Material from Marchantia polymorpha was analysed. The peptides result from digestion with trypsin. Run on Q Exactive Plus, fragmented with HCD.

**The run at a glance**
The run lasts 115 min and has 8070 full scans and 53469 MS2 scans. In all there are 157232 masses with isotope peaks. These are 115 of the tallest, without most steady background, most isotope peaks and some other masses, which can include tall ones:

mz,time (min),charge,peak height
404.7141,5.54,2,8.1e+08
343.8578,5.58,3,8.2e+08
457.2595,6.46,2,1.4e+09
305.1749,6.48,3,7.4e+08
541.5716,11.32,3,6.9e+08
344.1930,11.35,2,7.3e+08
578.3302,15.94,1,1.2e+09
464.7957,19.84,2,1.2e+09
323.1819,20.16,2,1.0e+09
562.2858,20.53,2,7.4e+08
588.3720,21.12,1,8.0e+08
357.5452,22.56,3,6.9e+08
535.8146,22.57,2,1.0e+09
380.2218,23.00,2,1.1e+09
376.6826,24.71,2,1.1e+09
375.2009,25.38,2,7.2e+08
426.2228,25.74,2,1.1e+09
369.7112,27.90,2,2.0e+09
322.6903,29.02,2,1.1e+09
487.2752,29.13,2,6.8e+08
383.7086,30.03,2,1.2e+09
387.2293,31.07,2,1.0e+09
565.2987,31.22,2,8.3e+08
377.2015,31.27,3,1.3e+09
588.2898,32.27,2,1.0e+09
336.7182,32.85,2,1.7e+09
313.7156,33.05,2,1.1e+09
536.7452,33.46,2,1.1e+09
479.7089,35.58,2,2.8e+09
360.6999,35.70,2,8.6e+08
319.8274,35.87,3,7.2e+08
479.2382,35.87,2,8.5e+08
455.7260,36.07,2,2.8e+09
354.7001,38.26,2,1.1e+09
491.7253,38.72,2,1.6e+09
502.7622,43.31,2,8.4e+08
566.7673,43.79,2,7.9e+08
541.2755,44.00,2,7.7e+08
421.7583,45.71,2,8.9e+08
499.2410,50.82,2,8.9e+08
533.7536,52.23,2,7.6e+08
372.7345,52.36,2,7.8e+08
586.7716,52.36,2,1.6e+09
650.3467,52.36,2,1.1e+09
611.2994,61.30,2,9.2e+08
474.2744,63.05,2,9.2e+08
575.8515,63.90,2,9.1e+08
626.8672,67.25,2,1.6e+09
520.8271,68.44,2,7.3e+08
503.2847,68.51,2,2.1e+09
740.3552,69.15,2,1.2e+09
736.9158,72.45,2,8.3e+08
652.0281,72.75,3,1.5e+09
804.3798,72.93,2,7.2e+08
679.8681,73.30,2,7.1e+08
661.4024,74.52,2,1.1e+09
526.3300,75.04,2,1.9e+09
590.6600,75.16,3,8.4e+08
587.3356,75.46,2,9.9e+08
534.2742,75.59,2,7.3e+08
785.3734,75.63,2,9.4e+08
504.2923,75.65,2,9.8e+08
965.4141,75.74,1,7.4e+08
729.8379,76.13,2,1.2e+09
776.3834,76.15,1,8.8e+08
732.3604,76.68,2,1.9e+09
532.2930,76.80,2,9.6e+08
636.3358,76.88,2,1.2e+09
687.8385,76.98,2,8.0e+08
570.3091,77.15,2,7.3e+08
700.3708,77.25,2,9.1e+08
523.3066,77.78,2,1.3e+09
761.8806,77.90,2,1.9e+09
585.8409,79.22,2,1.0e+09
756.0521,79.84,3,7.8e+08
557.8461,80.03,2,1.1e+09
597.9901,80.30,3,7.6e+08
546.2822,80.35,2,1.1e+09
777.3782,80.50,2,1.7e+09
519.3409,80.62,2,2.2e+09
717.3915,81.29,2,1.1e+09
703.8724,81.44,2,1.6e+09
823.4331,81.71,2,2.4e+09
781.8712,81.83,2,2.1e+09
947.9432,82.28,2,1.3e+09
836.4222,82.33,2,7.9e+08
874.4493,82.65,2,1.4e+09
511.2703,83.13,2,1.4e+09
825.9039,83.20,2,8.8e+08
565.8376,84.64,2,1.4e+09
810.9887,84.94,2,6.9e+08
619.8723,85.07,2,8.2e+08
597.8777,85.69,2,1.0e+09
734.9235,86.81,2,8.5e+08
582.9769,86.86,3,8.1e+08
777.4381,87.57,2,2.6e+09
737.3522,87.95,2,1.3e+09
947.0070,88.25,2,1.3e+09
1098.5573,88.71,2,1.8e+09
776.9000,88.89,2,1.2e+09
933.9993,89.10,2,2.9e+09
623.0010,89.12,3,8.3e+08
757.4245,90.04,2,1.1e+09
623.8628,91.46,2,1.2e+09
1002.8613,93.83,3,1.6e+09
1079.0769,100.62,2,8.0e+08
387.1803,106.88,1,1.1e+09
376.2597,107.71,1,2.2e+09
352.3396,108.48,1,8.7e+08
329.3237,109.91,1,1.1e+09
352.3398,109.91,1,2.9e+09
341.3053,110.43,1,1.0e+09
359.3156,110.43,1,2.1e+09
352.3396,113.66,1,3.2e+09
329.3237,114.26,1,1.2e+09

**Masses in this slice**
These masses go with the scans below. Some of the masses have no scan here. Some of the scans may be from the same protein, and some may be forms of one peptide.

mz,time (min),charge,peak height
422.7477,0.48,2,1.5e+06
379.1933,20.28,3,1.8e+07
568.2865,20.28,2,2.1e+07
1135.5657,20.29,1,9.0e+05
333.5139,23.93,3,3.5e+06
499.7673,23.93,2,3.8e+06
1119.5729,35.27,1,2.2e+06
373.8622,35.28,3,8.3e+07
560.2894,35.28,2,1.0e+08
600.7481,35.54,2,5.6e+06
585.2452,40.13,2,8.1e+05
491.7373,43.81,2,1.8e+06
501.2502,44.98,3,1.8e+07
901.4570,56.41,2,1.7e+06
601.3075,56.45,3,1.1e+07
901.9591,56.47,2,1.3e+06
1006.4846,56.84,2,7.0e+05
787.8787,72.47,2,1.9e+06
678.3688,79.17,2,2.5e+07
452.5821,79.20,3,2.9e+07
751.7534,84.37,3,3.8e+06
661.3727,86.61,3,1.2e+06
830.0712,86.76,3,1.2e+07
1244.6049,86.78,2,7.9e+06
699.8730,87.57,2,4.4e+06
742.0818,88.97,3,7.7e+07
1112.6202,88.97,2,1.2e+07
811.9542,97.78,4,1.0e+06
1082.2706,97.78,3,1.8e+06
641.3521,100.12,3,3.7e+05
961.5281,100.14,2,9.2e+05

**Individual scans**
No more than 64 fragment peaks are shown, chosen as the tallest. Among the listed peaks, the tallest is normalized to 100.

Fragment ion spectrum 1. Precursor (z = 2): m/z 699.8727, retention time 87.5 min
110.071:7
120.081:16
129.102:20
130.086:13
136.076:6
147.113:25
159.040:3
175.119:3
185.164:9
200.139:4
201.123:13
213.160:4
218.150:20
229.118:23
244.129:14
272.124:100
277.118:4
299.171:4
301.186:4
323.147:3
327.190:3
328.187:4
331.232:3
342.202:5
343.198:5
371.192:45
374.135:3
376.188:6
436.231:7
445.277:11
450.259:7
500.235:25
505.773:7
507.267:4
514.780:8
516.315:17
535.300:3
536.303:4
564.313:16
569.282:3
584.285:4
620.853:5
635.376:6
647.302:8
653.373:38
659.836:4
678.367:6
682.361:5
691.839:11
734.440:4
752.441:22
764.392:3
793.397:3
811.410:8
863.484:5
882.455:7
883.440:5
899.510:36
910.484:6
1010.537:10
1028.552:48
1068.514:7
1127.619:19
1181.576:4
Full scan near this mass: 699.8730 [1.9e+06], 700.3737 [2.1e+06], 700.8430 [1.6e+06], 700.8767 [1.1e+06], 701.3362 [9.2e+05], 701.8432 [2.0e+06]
Top candidate: [+43.0058]-DIVEFVHANIAK
ID confidence: 90%
Interpreted peaks:
110.071	immonium H
120.081	immonium F
129.102	y1-H2O
130.086	y1-NH3
147.113	y1
159.040	b1
185.164	int IV-CO
200.139	y2-H2O
201.123	y2-NH3
213.160	int IV
218.150	y2
229.118	int VE
244.129	a2
272.124	b2
277.118	int EF
299.171	int ANI
323.147	int HAN
327.190	y6²⁺
331.232	y3
342.202	int IVE
343.198	a3
371.192	b3
376.188	int VEF
436.231	int HANI
445.277	y4
450.259	y8²⁺
500.235	b4
505.773	y9-H2O²⁺
514.780	y9²⁺
516.315	y5
564.313	y10²⁺
620.853	y11²⁺
647.302	b5
653.373	y6
752.441	y7
899.510	y8
1010.537	y9-H2O
1028.552	y9
1068.514	b9
1127.619	y10

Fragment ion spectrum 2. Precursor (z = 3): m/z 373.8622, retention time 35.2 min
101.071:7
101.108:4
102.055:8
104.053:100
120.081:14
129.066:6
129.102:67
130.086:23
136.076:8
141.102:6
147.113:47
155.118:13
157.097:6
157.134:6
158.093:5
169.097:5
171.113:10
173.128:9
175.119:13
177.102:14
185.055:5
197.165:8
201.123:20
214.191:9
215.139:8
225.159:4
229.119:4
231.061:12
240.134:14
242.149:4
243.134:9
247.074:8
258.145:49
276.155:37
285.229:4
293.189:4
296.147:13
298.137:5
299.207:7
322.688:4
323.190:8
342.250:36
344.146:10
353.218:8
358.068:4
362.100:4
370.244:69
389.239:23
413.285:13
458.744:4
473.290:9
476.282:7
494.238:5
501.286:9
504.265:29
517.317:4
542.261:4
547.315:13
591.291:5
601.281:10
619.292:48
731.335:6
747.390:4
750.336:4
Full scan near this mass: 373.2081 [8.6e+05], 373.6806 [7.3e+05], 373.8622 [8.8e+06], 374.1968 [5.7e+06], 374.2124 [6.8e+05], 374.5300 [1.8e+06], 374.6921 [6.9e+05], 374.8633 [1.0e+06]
Top candidate: KIGAMDDIEK
ID confidence: 99%
Interpreted peaks:
101.071	int GA-CO
101.108	a1
102.055	immonium E
104.053	immonium M
129.066	int GA
129.102	y1-H2O
130.086	y1-NH3
141.102	b3-H2O²⁺
147.113	y1
171.113	int IG
201.123	int DI-CO
214.191	a2
215.139	int IE-CO
225.159	b2-NH3
229.119	int DI
231.061	int DD
242.149	int IGA
243.134	int IE
247.074	int MD
258.145	y2-H2O
276.155	y2
299.207	b3
342.250	a4
344.146	int DDI
353.218	b4-NH3
362.100	int MDD
370.244	b4
389.239	y3
473.290	a5
501.286	b5
504.265	y4
601.281	y5-H2O
619.292	y5
731.335	b7
750.336	y6

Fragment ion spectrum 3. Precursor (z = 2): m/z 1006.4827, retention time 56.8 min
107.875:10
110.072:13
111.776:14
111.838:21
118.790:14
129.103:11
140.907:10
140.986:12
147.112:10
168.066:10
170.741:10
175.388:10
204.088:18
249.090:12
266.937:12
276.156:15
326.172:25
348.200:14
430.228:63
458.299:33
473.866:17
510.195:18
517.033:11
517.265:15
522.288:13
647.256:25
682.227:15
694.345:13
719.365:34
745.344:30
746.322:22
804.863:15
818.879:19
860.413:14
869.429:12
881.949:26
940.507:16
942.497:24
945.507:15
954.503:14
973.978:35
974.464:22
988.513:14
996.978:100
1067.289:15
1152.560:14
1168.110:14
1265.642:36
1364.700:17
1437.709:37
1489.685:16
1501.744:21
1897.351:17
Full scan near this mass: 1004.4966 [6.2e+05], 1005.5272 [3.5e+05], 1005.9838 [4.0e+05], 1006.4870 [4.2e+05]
Top candidate: EDGAHHVLIQ[+0.9840]SEGDFVEK picked at isotope +1
ID confidence: 85%
Not ruled out: none of these (15%)
Interpreted peaks:
110.072	immonium H
129.103	y1-H2O
147.112	y1
276.156	y2
510.195	b5
522.288	y4
647.256	b6
694.345	y6
745.344	b14²⁺
746.322	b7
818.879	b15²⁺
996.978	precursor-H2O²⁺
1152.560	y10
1265.642	y11
1364.700	y12
1501.744	y13

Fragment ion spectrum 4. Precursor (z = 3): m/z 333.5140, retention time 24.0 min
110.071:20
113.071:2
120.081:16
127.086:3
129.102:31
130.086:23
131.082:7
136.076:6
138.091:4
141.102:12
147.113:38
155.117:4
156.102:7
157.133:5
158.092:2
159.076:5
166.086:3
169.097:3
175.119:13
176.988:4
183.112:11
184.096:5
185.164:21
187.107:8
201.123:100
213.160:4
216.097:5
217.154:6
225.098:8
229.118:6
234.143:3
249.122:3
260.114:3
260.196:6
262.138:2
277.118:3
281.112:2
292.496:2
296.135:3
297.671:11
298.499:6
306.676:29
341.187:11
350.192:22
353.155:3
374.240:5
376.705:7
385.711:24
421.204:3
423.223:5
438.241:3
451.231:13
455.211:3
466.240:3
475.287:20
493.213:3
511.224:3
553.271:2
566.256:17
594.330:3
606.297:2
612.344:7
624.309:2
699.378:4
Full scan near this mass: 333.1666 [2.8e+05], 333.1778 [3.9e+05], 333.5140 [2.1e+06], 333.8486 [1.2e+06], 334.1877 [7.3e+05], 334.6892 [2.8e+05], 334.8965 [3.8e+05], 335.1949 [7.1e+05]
Top candidate: DLASHTNLK
ID confidence: 99%
Interpreted peaks:
110.071	immonium H
129.102	y1-H2O
130.086	y1-NH3
131.082	int AS-CO
147.113	y1
159.076	int AS
201.123	a2
216.097	int TN
225.098	int SH
229.118	b2
260.196	y2
296.135	int ASH
297.671	y5-H2O²⁺
306.676	y5²⁺
341.187	y6-H2O²⁺
350.192	y6²⁺
353.155	int HTN
374.240	y3
376.705	y7-H2O²⁺
385.711	y7²⁺
466.240	int HTNL
475.287	y4
594.330	y5-H2O
612.344	y5
699.378	y6

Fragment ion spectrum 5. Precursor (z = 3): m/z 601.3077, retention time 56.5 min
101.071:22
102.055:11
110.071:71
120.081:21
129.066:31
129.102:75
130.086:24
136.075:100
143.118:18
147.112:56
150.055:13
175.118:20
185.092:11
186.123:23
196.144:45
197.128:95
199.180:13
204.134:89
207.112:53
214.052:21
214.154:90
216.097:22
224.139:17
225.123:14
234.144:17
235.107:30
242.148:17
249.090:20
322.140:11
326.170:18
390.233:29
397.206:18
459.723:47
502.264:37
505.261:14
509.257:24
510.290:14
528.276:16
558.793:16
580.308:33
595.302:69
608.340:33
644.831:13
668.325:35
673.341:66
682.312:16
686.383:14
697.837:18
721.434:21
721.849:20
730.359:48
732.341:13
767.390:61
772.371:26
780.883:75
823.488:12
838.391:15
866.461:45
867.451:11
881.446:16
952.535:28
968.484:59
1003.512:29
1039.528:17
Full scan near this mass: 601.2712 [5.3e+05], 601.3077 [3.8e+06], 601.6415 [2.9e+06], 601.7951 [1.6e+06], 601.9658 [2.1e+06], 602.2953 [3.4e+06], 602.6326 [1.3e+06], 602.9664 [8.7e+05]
Top candidate: QITNGEGVHVVYDSVGK
ID confidence: 99%
Interpreted peaks:
101.071	a1
102.055	immonium E
110.071	immonium H
129.102	y1-H2O
130.086	y1-NH3
136.075	immonium Y
147.112	y1
186.123	y2-H2O
204.134	y2
214.154	a2
216.097	int TN
224.139	b2-H2O
225.123	b2-NH3
242.148	b2
326.170	b3-NH3
390.233	y4
459.723	b9-H2O²⁺
502.264	y9²⁺
505.261	y5
509.257	b10-H2O²⁺
558.793	b11-H2O²⁺
580.308	y11²⁺
595.302	precursor-H2O³⁺
644.831	y12²⁺
668.325	y6
673.341	y13²⁺
682.312	b7-H2O
697.837	b13-H2O²⁺
721.849	y14-NH3²⁺
730.359	y14²⁺
767.390	y7
772.371	y15-NH3²⁺
780.883	y15²⁺
866.461	y8
1003.512	y9

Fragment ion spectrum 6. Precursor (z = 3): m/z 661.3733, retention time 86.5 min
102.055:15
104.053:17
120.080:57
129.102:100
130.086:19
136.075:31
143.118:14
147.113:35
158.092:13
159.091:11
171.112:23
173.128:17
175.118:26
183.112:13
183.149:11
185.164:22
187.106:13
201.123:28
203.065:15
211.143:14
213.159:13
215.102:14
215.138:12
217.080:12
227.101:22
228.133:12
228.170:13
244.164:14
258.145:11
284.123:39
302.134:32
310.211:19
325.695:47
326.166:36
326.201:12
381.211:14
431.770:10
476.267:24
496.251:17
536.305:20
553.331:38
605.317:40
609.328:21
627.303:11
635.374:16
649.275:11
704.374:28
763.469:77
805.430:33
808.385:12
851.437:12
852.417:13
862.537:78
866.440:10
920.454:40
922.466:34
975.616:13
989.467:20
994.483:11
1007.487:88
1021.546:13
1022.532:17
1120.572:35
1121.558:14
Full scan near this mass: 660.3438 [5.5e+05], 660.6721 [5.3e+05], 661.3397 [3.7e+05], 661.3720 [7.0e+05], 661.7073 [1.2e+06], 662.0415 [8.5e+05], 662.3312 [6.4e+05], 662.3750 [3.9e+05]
Top candidate: KVPEVPLVLSDTVESIEK
ID confidence: 99%
Interpreted peaks:
102.055	immonium E
129.102	y1-H2O
130.086	y1-NH3
147.113	y1
173.128	int LS-CO
183.112	int LS-H2O
185.164	int LV-CO
201.123	int LS
203.065	int SD
211.143	b2-NH3
213.159	int LV
217.080	int DT
227.101	int PE
228.170	b2
258.145	y2-H2O
310.211	int VPL
325.695	b6²⁺
431.770	b8²⁺
476.267	y4
536.305	b5-NH3
553.331	b5
605.317	y5
635.374	int PEVPLV
704.374	y6
763.469	b7
805.430	y7
862.537	b8
920.454	y8
975.616	b9
989.467	y9-H2O
1007.487	y9
1120.572	y10

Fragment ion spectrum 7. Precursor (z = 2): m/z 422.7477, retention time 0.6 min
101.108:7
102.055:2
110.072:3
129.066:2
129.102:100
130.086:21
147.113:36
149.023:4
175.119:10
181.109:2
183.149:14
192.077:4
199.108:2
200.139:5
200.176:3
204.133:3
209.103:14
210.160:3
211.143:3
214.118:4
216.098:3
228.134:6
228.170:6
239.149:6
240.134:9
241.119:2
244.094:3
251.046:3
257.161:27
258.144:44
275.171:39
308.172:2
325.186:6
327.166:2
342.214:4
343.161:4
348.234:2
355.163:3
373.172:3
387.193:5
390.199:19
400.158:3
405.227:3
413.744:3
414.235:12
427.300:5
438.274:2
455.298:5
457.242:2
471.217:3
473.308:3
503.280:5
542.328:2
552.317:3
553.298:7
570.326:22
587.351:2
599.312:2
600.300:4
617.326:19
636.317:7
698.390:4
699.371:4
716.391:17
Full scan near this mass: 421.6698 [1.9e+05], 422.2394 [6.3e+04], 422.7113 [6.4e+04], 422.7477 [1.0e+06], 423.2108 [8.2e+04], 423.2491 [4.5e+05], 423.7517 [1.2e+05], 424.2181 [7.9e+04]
Top candidate: KVNIN[+0.9840]QK
ID confidence: 99%
Interpreted peaks:
101.108	a1
129.102	y1-H2O
130.086	y1-NH3
147.113	y1
200.139	int NI-CO
200.176	a2
210.160	b2-H2O
211.143	b2-NH3
214.118	int VN
216.098	int N[+0.9840]Q-CO
228.134	int NI
228.170	b2
244.094	int N[+0.9840]Q
257.161	y2-H2O
258.144	y2-NH3
275.171	y2
325.186	b3-NH3
342.214	b3
343.161	int NIN[+0.9840]
373.172	y3-NH3
390.199	y3
413.744	precursor-H2O²⁺
414.235	precursor-NH3²⁺
427.300	a4
438.274	b4-NH3
455.298	b4
471.217	int NIN[+0.9840]Q
503.280	y4
542.328	a5
552.317	b5-H2O
553.298	b5-NH3
570.326	b5
600.300	y5-NH3
617.326	y5
698.390	b6
699.371	y6-NH3
716.391	y6

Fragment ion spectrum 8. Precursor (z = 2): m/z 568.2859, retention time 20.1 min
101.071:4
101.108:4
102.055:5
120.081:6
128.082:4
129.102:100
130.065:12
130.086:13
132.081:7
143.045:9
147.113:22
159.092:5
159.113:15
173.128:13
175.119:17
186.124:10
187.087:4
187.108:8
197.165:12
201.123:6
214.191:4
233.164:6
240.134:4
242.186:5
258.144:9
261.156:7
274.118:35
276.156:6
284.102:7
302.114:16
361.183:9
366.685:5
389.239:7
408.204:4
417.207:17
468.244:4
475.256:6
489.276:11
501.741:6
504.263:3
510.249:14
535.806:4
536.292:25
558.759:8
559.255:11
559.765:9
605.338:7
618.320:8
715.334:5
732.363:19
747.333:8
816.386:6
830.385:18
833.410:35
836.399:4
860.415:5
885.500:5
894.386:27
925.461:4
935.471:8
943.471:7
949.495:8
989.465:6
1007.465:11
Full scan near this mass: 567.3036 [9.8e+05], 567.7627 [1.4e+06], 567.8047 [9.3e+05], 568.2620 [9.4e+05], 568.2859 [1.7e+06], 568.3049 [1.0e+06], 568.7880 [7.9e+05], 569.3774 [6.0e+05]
Against scan 2, this peptide measures about 15.99 Da heavier. Shared peaks include scan 2's y1, y2, y3 and y4. Shifted by that mass: that scan's b7 to 747.333.
Top candidate: KIGAM[+15.9949]DDIEK
ID confidence: 99%
Interpreted peaks:
101.108	a1
102.055	immonium E
129.102	y1-H2O
130.086	y1-NH3
147.113	y1
214.191	a2
242.186	b2
258.144	y2-H2O
276.156	y2
389.239	y3
504.263	y4
747.333	b7
830.385	y8-CH4SO
860.415	b8
894.386	y8
925.461	b9-CH4SO
943.471	y9-CH4SO
989.465	b9
1007.465	y9
Looks chimeric with: DWTNEKGER [z=2] - y1 175.119, b2 302.114, y3 361.183, y4 489.276, y5 618.320, y6 732.363, y7 833.410

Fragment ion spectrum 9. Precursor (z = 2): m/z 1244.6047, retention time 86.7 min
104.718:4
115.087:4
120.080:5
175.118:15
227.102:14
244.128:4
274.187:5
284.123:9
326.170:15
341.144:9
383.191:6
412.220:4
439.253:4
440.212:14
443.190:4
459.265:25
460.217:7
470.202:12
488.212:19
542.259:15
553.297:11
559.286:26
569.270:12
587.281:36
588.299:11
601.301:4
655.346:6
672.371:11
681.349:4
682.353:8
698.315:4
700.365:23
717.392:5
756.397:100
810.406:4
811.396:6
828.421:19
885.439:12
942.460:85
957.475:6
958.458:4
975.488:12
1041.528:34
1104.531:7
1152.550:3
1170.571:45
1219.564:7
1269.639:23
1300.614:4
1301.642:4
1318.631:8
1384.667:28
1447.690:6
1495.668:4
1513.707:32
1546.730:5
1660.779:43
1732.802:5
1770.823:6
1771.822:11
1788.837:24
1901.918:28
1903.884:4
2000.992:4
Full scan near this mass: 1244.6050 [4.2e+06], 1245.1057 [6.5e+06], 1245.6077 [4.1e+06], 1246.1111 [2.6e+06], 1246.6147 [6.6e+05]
Top candidate: FGGPEVLQFEDVEVGEPAEGQVR
ID confidence: 99%
Interpreted peaks:
120.080	immonium F
175.118	y1
227.102	int PE
274.187	y2
284.123	int GPE
326.170	int PEV
341.144	int GGPE
383.191	int GPEV
439.253	int PEVL
459.265	y4
460.217	a5
470.202	b5-H2O
488.212	b5
559.286	a6
569.270	b6-H2O
587.281	b6
672.371	a7
682.353	b7-H2O
700.365	b7
756.397	y7
810.406	b8-H2O
811.396	b8-NH3
828.421	b8
885.439	y8
942.460	y9
957.475	b9-H2O
958.458	b9-NH3
975.488	b9
1041.528	y10
1104.531	b10
1152.550	y11-H2O
1170.571	y11
1219.564	b11
1269.639	y12
1300.614	b12-H2O
1318.631	b12
1384.667	y13
1513.707	y14
1546.730	b14
1660.779	y15
1732.802	b16
1770.823	y16-H2O
1771.822	y16-NH3
1788.837	y16
1901.918	y17
2000.992	y18

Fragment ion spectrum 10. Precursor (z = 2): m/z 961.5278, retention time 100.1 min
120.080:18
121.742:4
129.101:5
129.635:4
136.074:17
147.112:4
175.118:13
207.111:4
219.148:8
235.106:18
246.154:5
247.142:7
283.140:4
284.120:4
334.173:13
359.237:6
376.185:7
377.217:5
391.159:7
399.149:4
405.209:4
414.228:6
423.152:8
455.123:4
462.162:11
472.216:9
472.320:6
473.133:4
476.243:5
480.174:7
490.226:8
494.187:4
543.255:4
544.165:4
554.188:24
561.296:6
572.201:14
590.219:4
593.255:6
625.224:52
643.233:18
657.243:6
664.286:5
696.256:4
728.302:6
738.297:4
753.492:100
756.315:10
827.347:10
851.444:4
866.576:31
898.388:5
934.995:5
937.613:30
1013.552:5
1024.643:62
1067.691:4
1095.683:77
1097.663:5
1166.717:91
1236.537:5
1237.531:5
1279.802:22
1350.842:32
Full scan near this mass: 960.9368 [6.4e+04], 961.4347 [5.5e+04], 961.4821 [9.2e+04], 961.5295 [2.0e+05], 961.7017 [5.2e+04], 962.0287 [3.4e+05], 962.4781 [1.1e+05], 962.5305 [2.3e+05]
Top candidate: YAVC[+47.9847]SALAASAIPALLLAR
ID confidence: 90%
Interpreted peaks:
136.074	immonium Y
175.118	y1
207.111	a2
235.106	b2
246.154	y2
334.173	b3
359.237	y3
423.152	int C[+47.9847]SAL
472.320	y4
554.188	b5-H2O
572.201	b5
625.224	b6-H2O
643.233	b6
753.492	y7
756.315	b7
827.347	b8
866.576	y8
898.388	b9
937.613	y9
1024.643	y10
1095.683	y11
1166.717	y12
1279.802	y13
1350.842	y14

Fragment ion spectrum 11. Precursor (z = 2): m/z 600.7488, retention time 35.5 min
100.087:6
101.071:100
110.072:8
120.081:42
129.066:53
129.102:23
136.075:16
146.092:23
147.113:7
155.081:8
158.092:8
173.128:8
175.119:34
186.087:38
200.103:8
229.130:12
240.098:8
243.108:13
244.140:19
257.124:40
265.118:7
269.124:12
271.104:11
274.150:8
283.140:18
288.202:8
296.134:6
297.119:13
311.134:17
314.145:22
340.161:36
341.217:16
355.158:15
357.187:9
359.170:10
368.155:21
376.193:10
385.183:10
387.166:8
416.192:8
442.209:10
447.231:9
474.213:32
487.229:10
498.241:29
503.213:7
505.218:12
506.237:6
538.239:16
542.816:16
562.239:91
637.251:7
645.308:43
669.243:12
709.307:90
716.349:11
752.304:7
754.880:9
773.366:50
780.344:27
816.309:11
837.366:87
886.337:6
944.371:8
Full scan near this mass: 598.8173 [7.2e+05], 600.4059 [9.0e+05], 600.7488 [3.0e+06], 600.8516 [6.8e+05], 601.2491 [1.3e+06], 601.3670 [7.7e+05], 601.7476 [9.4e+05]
Top candidate: AGQGAFGNM[+31.9898]C[+57.0215]R
ID confidence: 85%
Not ruled out: none of these (15%)
Interpreted peaks:
101.071	a2
120.081	immonium F
129.066	b2
158.092	y1-NH3
175.119	y1
229.130	a3
240.098	b3-NH3
243.108	int GQG
257.124	b3
296.134	b4-H2O
297.119	b4-NH3
314.145	b4
357.187	a5
368.155	b5-NH3
385.183	b5
669.243	y5
816.309	y6
944.371	y8

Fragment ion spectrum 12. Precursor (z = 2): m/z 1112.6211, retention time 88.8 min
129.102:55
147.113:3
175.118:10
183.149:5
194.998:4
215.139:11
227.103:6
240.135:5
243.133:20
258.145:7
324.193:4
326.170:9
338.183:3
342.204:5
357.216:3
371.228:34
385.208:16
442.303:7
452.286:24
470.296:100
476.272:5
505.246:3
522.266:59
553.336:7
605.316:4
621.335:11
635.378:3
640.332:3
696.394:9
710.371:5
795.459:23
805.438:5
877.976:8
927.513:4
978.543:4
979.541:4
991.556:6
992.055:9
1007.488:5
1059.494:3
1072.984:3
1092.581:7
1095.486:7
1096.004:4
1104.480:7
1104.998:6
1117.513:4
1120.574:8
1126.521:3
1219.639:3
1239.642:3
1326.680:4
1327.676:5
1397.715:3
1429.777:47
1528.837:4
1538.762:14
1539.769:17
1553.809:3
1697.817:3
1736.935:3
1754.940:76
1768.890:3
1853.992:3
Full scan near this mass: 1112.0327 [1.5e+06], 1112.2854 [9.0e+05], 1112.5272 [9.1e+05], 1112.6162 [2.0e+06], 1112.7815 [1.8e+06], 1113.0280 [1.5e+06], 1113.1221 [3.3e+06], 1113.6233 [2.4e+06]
Against scan 6, the neutral mass is about 242.13 Da heavier. The peaks in common include that scan's y1, y4, y5, y7, y9 and y10. Shifted by that mass: scan 6's b2 to 470.296 (b4 here), b5 to 795.459 (b7 here).
Top candidate: IEKVPEVPLVLSDTVESIEK
ID confidence: 99%
Interpreted peaks:
129.102	y1-H2O
147.113	y1
215.139	a2
227.103	int PE
243.133	b2
258.145	y2-H2O
326.170	int VPE
357.216	int EKV
371.228	b3
442.303	a4
452.286	b4-H2O
470.296	b4
476.272	y4
605.316	y5
635.378	int PEVPLV
696.394	b6
795.459	b7
805.438	y7
877.976	y16²⁺
927.513	y17²⁺
991.556	y18²⁺
992.055	y18²⁺+i
1007.488	y9
1120.574	y10
1219.639	y11
1429.777	y13
1528.837	y14
1736.935	y16-H2O
1754.940	y16
1853.992	y17

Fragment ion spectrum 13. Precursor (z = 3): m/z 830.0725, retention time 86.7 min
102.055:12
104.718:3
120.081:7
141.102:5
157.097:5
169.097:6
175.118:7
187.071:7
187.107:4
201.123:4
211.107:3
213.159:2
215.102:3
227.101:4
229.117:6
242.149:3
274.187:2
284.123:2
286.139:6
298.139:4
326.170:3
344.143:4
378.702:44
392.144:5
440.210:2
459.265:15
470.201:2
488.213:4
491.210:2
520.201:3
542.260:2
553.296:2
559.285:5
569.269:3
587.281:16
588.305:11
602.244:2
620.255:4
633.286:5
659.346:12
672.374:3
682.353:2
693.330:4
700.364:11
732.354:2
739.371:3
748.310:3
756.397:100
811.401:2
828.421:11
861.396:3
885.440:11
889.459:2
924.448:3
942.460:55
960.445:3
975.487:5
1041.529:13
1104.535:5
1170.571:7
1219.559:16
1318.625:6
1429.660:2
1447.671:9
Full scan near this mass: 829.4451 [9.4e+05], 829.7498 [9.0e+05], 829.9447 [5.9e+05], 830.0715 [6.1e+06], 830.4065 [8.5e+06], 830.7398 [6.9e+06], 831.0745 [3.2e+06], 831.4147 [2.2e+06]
The same neutral mass as scan 9, in a different charge state and at about the same time. The peaks in common include scan 9's y1, y2, y4, y7, y8, y9, y10 and y11.
Top candidate: FGGPEVLQFEDVEVGEPAEGQVR
ID confidence: 99%
Interpreted peaks:
102.055	immonium E
120.081	immonium F
141.102	int PA-CO
157.097	int VG
169.097	int PA
175.118	y1
187.071	int GE
187.107	int DV-CO
201.123	int EV-CO
211.107	int EV-H2O
213.159	int VL
215.102	int DV
227.101	int PE
229.117	int EV
242.149	int LQ
274.187	y2
284.123	int GPE
286.139	int EVG
298.139	int EPA
326.170	int PEV
344.143	int EDV
378.702	y7²⁺
392.144	int FED
459.265	y4
470.201	b5-H2O
488.213	b5
491.210	int FEDV
520.201	int QFED
559.285	a6
569.269	b6-H2O
587.281	b6
588.305	y5
659.346	y6
682.353	b7-H2O
700.364	b7
739.371	y7-NH3
756.397	y7
811.401	b8-NH3
828.421	b8
885.440	y8
924.448	y9-H2O
942.460	y9
975.487	b9
1041.529	y10
1104.535	b10
1170.571	y11
1219.559	b11
1318.625	b12
1429.660	b13-H2O
1447.671	b13

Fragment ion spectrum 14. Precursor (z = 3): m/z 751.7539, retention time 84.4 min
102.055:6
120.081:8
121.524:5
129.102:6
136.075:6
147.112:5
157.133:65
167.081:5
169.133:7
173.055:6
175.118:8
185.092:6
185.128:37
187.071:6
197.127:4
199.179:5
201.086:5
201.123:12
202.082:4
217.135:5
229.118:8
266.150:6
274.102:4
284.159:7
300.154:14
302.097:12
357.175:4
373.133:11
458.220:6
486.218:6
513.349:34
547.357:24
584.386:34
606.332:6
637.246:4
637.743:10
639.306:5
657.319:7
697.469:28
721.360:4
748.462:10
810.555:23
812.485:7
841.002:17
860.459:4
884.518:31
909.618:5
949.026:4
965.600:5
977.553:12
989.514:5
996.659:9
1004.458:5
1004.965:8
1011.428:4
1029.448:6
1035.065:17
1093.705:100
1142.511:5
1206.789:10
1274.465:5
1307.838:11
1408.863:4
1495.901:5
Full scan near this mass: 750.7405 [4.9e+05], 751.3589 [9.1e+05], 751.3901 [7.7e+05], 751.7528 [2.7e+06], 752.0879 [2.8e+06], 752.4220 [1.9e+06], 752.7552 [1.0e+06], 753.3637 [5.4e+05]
Top candidate: ALDGESGGASTTLPSVLLAPIRK
ID confidence: 99%
Interpreted peaks:
102.055	immonium E
129.102	y1-H2O
147.112	y1
157.133	a2
167.081	int PS-H2O
173.055	int DG
185.092	int PS
185.128	b2
187.071	int GE
201.123	int LD-CO
202.082	int SGG
229.118	int LD
266.150	int PSV-H2O
274.102	int GES
284.159	int PSV
300.154	b3
302.097	int DGE
357.175	b4
458.220	a5
486.218	b5
513.349	y4
547.357	y10²⁺
584.386	y5
697.469	y6
748.462	y14²⁺
810.555	y7
812.485	y16²⁺
841.002	y17²⁺
884.518	y18²⁺
909.618	y8
977.553	y20²⁺
996.659	y9
1029.448	b12-H2O
1035.065	y21²⁺
1093.705	y10
1206.789	y11
1307.838	y12

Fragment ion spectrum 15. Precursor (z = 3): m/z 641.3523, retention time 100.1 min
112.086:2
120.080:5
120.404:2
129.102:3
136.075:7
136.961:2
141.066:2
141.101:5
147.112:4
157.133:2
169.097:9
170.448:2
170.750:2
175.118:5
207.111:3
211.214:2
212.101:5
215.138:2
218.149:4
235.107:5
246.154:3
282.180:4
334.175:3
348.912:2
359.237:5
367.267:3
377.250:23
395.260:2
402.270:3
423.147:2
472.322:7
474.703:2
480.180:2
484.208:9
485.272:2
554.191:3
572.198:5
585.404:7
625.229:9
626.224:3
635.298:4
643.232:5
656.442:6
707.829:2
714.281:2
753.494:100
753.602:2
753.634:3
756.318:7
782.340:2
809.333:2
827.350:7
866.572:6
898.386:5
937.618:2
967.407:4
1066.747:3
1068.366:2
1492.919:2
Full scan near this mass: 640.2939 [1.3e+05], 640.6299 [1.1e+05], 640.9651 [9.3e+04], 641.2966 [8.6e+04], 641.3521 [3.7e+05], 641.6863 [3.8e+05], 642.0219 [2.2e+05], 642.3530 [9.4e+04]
The same neutral mass as scan 10, in a different charge state and at about the same time. Shared peaks include that scan's b9, y1, y2, y3, y4, y7, y8 and y9.
Top candidate: YAVC[+47.9847]SALAASAIPALLLAR
ID confidence: 90%
Interpreted peaks:
112.086	immonium R-NH3
136.075	immonium Y
141.101	int PA-CO
169.097	int PA
175.118	y1
207.111	a2
235.107	b2
246.154	y2
282.180	int AIP
334.175	b3
359.237	y3
377.250	y7²⁺
395.260	int IPAL
472.322	y4
554.191	b5-H2O
572.198	b5
585.404	y5
625.229	b6-H2O
643.232	b6
656.442	y6
753.494	y7
756.318	b7
809.333	b8-H2O
827.350	b8
866.572	y8
898.386	b9
937.618	y9
967.407	b10-H2O

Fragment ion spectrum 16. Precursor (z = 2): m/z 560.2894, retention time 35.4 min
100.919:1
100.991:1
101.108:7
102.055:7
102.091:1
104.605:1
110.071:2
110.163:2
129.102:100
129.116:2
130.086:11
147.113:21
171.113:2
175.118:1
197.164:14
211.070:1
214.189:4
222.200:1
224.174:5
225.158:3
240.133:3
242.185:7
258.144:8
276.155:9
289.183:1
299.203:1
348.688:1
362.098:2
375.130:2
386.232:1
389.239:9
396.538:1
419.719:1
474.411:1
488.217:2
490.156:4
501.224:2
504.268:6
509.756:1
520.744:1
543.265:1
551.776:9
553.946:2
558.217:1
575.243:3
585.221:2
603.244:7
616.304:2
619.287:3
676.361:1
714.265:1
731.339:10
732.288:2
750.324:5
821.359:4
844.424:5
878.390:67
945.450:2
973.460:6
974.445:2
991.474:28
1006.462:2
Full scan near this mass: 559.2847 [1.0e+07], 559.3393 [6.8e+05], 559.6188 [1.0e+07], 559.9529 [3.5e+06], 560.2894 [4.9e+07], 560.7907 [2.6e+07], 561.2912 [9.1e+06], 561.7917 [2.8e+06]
The same neutral mass as scan 2, at another charge and at about the same time. Shared peaks include that scan's b3, b7, y1, y2, y3, y4, y5 and y6.
Top candidate: KIGAMDDIEK
ID confidence: 99%
Interpreted peaks:
101.108	a1
102.055	immonium E
129.102	y1-H2O
130.086	y1-NH3
147.113	y1
171.113	int IG
214.189	a2
224.174	b2-H2O
225.158	b2-NH3
242.185	b2
258.144	y2-H2O
276.155	y2
299.203	b3
362.098	int MDD
375.130	int GAMD
389.239	y3
504.268	y4
551.776	precursor-NH3²⁺
616.304	b6
619.287	y5
731.339	b7
750.324	y6
821.359	y7
844.424	b8
878.390	y8
973.460	b9
974.445	y9-NH3
991.474	y9

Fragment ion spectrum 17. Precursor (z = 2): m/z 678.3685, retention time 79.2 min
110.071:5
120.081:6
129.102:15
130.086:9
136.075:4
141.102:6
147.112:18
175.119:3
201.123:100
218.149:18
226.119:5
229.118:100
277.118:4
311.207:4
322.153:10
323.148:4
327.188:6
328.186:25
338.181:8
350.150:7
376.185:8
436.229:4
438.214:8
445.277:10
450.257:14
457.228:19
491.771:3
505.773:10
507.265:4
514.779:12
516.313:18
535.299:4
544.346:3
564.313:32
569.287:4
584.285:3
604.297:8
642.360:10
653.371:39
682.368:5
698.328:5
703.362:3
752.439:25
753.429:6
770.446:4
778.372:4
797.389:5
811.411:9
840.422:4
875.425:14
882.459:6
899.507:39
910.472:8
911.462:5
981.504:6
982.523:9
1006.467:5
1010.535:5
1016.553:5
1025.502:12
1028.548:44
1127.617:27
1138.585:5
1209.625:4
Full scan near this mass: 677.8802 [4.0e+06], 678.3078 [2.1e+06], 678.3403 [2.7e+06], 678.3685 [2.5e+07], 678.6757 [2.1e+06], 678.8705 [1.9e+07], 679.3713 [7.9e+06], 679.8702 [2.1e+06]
Against scan 1, the neutral mass is about 43.01 Da lighter. Recurring here: scan 1's y6²⁺, y7, y8, y8²⁺, y9, y9²⁺, y10 and y10²⁺. Moved by the same mass: scan 1's b2 to 229.118, b3 to 328.186, b4 to 457.228, b5 to 604.297, b9 to 1025.502.
Top candidate: DIVEFVHANIAK
ID confidence: 99%
Interpreted peaks:
110.071	immonium H
120.081	immonium F
129.102	y1-H2O
130.086	y1-NH3
147.112	y1
201.123	a2
218.149	y2
229.118	b2
277.118	int EF
323.148	int HAN
327.188	y6²⁺
328.186	b3
376.185	int VEF
436.229	int HANI
445.277	y4
450.257	y8²⁺
457.228	b4
505.773	y9-H2O²⁺
514.779	y9²⁺
516.313	y5
564.313	y10²⁺
604.297	b5
653.371	y6
703.362	b6
752.439	y7
840.422	b7
899.507	y8
911.462	b8
1010.535	y9-H2O
1025.502	b9
1028.548	y9
1127.617	y10
1138.585	b10
1209.625	b11

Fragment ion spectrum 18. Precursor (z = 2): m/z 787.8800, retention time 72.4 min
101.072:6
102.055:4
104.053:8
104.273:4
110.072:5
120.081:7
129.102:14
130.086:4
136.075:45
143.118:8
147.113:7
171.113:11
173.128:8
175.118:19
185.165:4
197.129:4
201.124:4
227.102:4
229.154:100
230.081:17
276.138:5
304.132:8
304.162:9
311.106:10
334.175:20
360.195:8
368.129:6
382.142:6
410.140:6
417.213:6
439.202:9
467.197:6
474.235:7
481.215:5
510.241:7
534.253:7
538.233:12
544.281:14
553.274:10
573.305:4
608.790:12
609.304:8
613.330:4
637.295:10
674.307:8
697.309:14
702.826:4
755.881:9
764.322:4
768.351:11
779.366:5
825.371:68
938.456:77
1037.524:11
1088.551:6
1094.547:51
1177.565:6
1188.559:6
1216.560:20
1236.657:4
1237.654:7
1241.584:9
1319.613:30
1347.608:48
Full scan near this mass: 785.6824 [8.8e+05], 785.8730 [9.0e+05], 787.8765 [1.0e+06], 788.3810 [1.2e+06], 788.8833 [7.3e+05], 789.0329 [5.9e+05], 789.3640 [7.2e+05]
Top candidate: VAYM[+15.9949]GVLGAYTEER
ID confidence: 99%
Interpreted peaks:
102.055	immonium E
104.053	immonium M
136.075	immonium Y
143.118	a2
171.113	b2
175.118	y1
304.132	int M[+15.9949]GV
304.162	y2
311.106	int YM[+15.9949]
334.175	b3
368.129	int YM[+15.9949]G
382.142	int AYM[+15.9949]
417.213	b4-CH4SO
467.197	int YM[+15.9949]GV
474.235	b5-CH4SO
481.215	b4
510.241	a5
534.253	y4
538.233	b5
573.305	b6-CH4SO
609.304	a6
637.295	b6
697.309	y5
702.826	y12²⁺
755.881	precursor-CH4SO²⁺
768.351	y6
779.366	precursor-NH3²⁺
825.371	y7
938.456	y8
1037.524	y9
1094.547	y10
1241.584	y11

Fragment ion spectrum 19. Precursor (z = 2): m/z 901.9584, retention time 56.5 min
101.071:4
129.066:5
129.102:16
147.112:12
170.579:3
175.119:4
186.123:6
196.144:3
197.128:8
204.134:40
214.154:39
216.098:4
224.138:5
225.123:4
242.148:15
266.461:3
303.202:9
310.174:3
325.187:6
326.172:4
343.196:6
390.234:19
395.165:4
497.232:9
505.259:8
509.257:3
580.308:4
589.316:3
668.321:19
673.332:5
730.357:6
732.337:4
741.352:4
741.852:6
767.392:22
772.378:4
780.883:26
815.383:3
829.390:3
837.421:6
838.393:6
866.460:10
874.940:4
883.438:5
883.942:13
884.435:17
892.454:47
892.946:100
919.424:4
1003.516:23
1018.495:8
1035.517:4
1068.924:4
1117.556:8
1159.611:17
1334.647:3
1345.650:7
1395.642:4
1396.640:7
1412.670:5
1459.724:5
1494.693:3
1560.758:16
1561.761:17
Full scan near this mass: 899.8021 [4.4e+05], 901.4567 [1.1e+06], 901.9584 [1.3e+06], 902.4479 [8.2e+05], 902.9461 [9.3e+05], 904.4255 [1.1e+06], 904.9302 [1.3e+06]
Top candidate: QITNGEGVHVVYDSVGK picked at isotope +1
ID confidence: 99%
Interpreted peaks:
101.071	a1
129.102	y1-H2O
147.112	y1
186.123	y2-H2O
204.134	y2
214.154	a2
216.098	int TN
224.138	b2-H2O
225.123	b2-NH3
242.148	b2
303.202	y3
325.187	b3-H2O
326.172	b3-NH3
343.196	b3
390.234	y4
497.232	b5-NH3
505.259	y5
509.257	b10-H2O²⁺
580.308	y11²⁺
668.321	y6
673.332	y13²⁺
730.357	y14²⁺
741.352	b14-H2O²⁺
741.852	b14-NH3²⁺
767.392	y7
772.378	y15-NH3²⁺
780.883	y15²⁺
837.421	y16²⁺
866.460	y8
892.454	precursor-H2O²⁺
892.946	precursor-NH3²⁺
919.424	b9-NH3
1003.516	y9
1018.495	b10-NH3
1035.517	b10
1117.556	b11-NH3
1159.611	y11
1395.642	b13-NH3
1396.640	b13-NH3+i
1412.670	b13
1459.724	y14
1560.758	y15
1561.761	y15+i

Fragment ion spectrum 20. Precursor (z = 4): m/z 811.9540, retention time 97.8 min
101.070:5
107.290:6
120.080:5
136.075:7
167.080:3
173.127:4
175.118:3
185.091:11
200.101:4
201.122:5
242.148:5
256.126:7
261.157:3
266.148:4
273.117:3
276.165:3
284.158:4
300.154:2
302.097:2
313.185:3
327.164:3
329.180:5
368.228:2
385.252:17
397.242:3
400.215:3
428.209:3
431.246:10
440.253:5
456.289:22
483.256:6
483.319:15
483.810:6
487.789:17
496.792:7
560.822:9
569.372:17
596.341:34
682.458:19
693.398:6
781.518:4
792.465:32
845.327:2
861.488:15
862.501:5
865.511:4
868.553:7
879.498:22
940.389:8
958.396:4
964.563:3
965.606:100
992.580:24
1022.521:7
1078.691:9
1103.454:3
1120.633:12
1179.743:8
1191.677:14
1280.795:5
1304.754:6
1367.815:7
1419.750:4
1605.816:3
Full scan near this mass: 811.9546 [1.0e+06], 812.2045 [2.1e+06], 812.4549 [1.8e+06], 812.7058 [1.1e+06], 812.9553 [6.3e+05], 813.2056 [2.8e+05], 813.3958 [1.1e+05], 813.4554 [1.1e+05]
Top candidate: [+42.0106]-AAAARPLVSIQALDGESGGASTTLPSVLLAPIR
ID confidence: 99%
Interpreted peaks:
101.070	immonium Q
167.080	b2-H2O
173.127	int SI-CO
175.118	y1
185.091	b2
200.101	int QA
201.122	int SI
242.148	int IQ
256.126	b3
266.148	int PSV-H2O
273.117	int SGGA
284.158	int PSV
300.154	int ALD
302.097	int DGE
313.185	int IQA
327.164	b4
329.180	int SIQ
368.228	y3-NH3
385.252	y3
397.242	int PLVS
400.215	int SIQA
428.209	int QALD
431.246	b9-H2O²⁺
440.253	b9²⁺
456.289	y4
487.789	b10-H2O²⁺
496.792	b10²⁺
560.822	b11²⁺
569.372	y5
596.341	b12²⁺
682.458	y6
693.398	b7
781.518	y7
792.465	b8
861.488	b9-H2O
868.553	y8
879.498	b9
965.606	y9
992.580	b10
1078.691	y10
1120.633	b11
1179.743	y11
1191.677	b12
1304.754	b13
1367.815	y13

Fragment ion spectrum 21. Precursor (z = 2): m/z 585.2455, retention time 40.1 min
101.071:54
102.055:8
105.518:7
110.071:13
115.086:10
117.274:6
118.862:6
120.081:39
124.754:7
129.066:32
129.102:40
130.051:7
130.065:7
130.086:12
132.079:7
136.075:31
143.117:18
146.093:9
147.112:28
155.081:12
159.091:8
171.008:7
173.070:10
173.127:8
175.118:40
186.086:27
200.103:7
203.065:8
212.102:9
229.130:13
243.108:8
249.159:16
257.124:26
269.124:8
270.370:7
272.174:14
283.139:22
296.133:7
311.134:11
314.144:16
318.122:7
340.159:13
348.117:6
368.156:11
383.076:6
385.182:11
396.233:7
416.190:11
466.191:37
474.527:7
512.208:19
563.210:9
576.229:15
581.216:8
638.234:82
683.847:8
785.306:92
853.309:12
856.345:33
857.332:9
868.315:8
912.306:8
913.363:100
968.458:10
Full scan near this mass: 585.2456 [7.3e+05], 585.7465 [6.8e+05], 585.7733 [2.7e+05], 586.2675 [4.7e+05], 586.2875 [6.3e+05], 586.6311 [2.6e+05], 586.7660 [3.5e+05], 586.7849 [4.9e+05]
Relative to scan 11, the neutral mass is about 31.01 Da lighter. Shared peaks include that scan's b2, b3, b4, b5 and y1. Moved by the same mass: scan 11's y5 to 638.234, y6 to 785.306, y8 to 913.363.
Top candidate: AGQGAFGN[+0.9840]MC[+57.0215]R
ID confidence: 99%
Interpreted peaks:
101.071	a2
120.081	immonium F
129.066	b2
175.118	y1
186.086	int GQ
229.130	a3
243.108	int GQG
257.124	b3
296.133	b4-H2O
314.144	b4
318.122	y2-NH3
368.156	b5-NH3
385.182	b5
466.191	y3
581.216	y4
638.234	y5
785.306	y6
856.345	y7
913.363	y8

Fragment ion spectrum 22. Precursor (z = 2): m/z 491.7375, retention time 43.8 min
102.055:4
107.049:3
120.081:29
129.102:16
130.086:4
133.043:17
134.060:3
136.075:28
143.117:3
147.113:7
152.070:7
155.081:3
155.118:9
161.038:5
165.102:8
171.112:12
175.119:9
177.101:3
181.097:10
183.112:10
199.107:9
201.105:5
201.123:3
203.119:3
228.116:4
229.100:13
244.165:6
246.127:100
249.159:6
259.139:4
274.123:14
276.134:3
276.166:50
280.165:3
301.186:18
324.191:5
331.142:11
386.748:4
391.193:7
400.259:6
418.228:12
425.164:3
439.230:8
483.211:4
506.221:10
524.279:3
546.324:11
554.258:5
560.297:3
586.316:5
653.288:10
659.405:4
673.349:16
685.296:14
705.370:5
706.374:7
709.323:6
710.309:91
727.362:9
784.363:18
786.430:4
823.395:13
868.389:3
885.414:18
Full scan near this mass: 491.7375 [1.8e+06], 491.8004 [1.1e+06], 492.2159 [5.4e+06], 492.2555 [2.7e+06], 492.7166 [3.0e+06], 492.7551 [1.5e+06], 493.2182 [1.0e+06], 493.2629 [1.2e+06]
Top candidate: PTVMDYTR
ID confidence: 99%
Interpreted peaks:
136.075	immonium Y
171.112	a2
175.119	y1
181.097	b2-H2O
199.107	b2
259.139	y2-NH3
276.166	y2
280.165	b3-H2O
439.230	y3
554.258	y4
685.296	y5
784.363	y6
868.389	y7-NH3
885.414	y7

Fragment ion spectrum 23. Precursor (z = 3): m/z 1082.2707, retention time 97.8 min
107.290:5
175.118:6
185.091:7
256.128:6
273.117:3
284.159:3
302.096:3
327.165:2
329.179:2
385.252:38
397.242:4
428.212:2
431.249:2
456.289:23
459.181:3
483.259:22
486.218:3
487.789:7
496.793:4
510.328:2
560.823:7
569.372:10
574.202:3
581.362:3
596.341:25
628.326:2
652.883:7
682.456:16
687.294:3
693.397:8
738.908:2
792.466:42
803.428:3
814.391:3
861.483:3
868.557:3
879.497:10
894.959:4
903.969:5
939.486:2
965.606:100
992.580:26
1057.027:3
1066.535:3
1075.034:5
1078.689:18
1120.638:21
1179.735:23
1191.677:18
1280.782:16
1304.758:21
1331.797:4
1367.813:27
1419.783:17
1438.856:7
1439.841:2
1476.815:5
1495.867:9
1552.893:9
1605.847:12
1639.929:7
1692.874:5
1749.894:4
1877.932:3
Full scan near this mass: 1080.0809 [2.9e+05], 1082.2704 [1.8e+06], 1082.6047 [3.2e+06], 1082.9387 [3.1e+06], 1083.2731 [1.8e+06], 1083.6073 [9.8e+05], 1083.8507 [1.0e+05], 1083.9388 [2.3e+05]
Same neutral mass as scan 20, at another charge and at about the same time. Shared peaks include that scan's y4, y5, y6, y8, y9, y10, y11 and y13.
Top candidate: [+42.0106]-AAAARPLVSIQALDGESGGASTTLPSVLLAPIR
ID confidence: 99%
Interpreted peaks:
175.118	y1
185.091	b2
256.128	b3
273.117	int SGGA
284.159	int PSV
302.096	int DGE
327.165	b4
329.179	int SIQ
385.252	y3
397.242	int PLVS
428.212	int QALD
431.249	b9-H2O²⁺
456.289	y4
483.259	b5
487.789	b10-H2O²⁺
496.793	b10²⁺
510.328	int PLVSI
560.823	b11²⁺
569.372	y5
581.362	y11-H2O²⁺
596.341	b12²⁺
652.883	b13²⁺
682.456	y6
693.397	b7
738.908	b15²⁺
792.466	b8
803.428	b16²⁺
861.483	b9-H2O
868.557	y8
879.497	b9
894.959	b19-H2O²⁺
903.969	b19²⁺
939.486	b20²⁺
965.606	y9
992.580	b10
1075.034	b23-H2O²⁺
1078.689	y10
1120.638	b11
1179.735	y11
1191.677	b12
1280.782	y12
1304.758	b13
1367.813	y13
1419.783	b14
1438.856	y14
1476.815	b15
1495.867	y15
1552.893	y16
1605.847	b16
1639.929	y17
1692.874	b17
1749.894	b18

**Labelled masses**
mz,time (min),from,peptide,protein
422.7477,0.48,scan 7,KVNIN[+0.9840]QK,Large ribosomal subunit protein uL4 C-terminal domain-containing protein (A0A176W4M1)
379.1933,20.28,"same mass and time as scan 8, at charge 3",KIGAM[+15.9949]DDIEK,Large ribosomal subunit protein uL4 C-terminal domain-containing protein (A0A176W4M1)
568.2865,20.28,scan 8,KIGAM[+15.9949]DDIEK,Large ribosomal subunit protein uL4 C-terminal domain-containing protein (A0A176W4M1)
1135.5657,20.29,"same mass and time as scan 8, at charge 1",KIGAM[+15.9949]DDIEK,Large ribosomal subunit protein uL4 C-terminal domain-containing protein (A0A176W4M1)
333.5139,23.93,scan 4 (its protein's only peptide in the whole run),DLASHTNLK,Cwf15/Cwc15 cell cycle control protein (A0A176VKH4) (rests on one peptide)
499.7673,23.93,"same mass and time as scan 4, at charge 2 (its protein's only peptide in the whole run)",DLASHTNLK,Cwf15/Cwc15 cell cycle control protein (A0A176VKH4) (rests on one peptide)
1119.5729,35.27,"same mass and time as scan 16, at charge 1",KIGAMDDIEK,Large ribosomal subunit protein uL4 C-terminal domain-containing protein (A0A176W4M1)
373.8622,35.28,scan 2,KIGAMDDIEK,Large ribosomal subunit protein uL4 C-terminal domain-containing protein (A0A176W4M1)
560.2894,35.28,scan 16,KIGAMDDIEK,Large ribosomal subunit protein uL4 C-terminal domain-containing protein (A0A176W4M1)
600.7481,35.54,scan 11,AGQGAFGNM[+31.9898]C[+57.0215]R,Large ribosomal subunit protein uL4 C-terminal domain-containing protein (A0A176W4M1)
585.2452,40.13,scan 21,AGQGAFGN[+0.9840]MC[+57.0215]R,Large ribosomal subunit protein uL4 C-terminal domain-containing protein (A0A176W4M1)
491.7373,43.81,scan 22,PTVMDYTR,Probable quinone oxidoreductase (A0A176VJ64)
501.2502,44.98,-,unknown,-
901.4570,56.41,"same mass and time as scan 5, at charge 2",QITNGEGVHVVYDSVGK,Probable quinone oxidoreductase (A0A176VJ64)
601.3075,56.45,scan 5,QITNGEGVHVVYDSVGK,Probable quinone oxidoreductase (A0A176VJ64)
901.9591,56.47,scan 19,QITNGEGVHVVYDSVGK picked at isotope +1,Probable quinone oxidoreductase (A0A176VJ64)
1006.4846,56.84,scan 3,EDGAHHVLIQ[+0.9840]SEGDFVEK picked at isotope +1,Probable quinone oxidoreductase (A0A176VJ64)
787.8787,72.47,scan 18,VAYM[+15.9949]GVLGAYTEER,Probable quinone oxidoreductase (A0A176VJ64)
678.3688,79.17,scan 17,DIVEFVHANIAK,Large ribosomal subunit protein uL4 C-terminal domain-containing protein (A0A176W4M1)
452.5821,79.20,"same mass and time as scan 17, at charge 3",DIVEFVHANIAK,Large ribosomal subunit protein uL4 C-terminal domain-containing protein (A0A176W4M1)
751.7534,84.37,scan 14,ALDGESGGASTTLPSVLLAPIRK,Large ribosomal subunit protein uL4 C-terminal domain-containing protein (A0A176W4M1)
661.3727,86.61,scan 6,KVPEVPLVLSDTVESIEK,Large ribosomal subunit protein uL4 C-terminal domain-containing protein (A0A176W4M1)
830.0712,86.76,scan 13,FGGPEVLQFEDVEVGEPAEGQVR,Probable quinone oxidoreductase (A0A176VJ64)
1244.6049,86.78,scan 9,FGGPEVLQFEDVEVGEPAEGQVR,Probable quinone oxidoreductase (A0A176VJ64)
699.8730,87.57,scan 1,[+43.0058]-DIVEFVHANIAK,Large ribosomal subunit protein uL4 C-terminal domain-containing protein (A0A176W4M1)
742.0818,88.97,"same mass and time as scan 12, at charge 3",IEKVPEVPLVLSDTVESIEK,Large ribosomal subunit protein uL4 C-terminal domain-containing protein (A0A176W4M1)
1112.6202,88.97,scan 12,IEKVPEVPLVLSDTVESIEK,Large ribosomal subunit protein uL4 C-terminal domain-containing protein (A0A176W4M1)
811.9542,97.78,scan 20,[+42.0106]-AAAARPLVSIQALDGESGGASTTLPSVLLAPIR,Large ribosomal subunit protein uL4 C-terminal domain-containing protein (A0A176W4M1)
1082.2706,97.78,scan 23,[+42.0106]-AAAARPLVSIQALDGESGGASTTLPSVLLAPIR,Large ribosomal subunit protein uL4 C-terminal domain-containing protein (A0A176W4M1)
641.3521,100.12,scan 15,YAVC[+47.9847]SALAASAIPALLLAR,Large ribosomal subunit protein uL4 C-terminal domain-containing protein (A0A176W4M1)
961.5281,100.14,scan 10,YAVC[+47.9847]SALAASAIPALLLAR,Large ribosomal subunit protein uL4 C-terminal domain-containing protein (A0A176W4M1)

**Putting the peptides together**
- Scans 1, 2, 6, 7, 8, 10, 11, 12, 14, 15, 16, 17, 20, 21 and 23: 9 peptides of Large ribosomal subunit protein uL4 C-terminal domain-containing protein (AXG93_2779s1090, A0A176W4M1). These scans cover residues 2-47, 88-98, 115-121, 123-141, 145-164 and 174-183 of its 404 residues.
- Scans 3, 5, 9, 13, 18, 19 and 22: 5 peptides of Probable quinone oxidoreductase (AXG93_291s1070, A0A176VJ64). These scans cover residues 76-98, 150-163, 247-264, 267-283 and 327-334 of its 398 residues.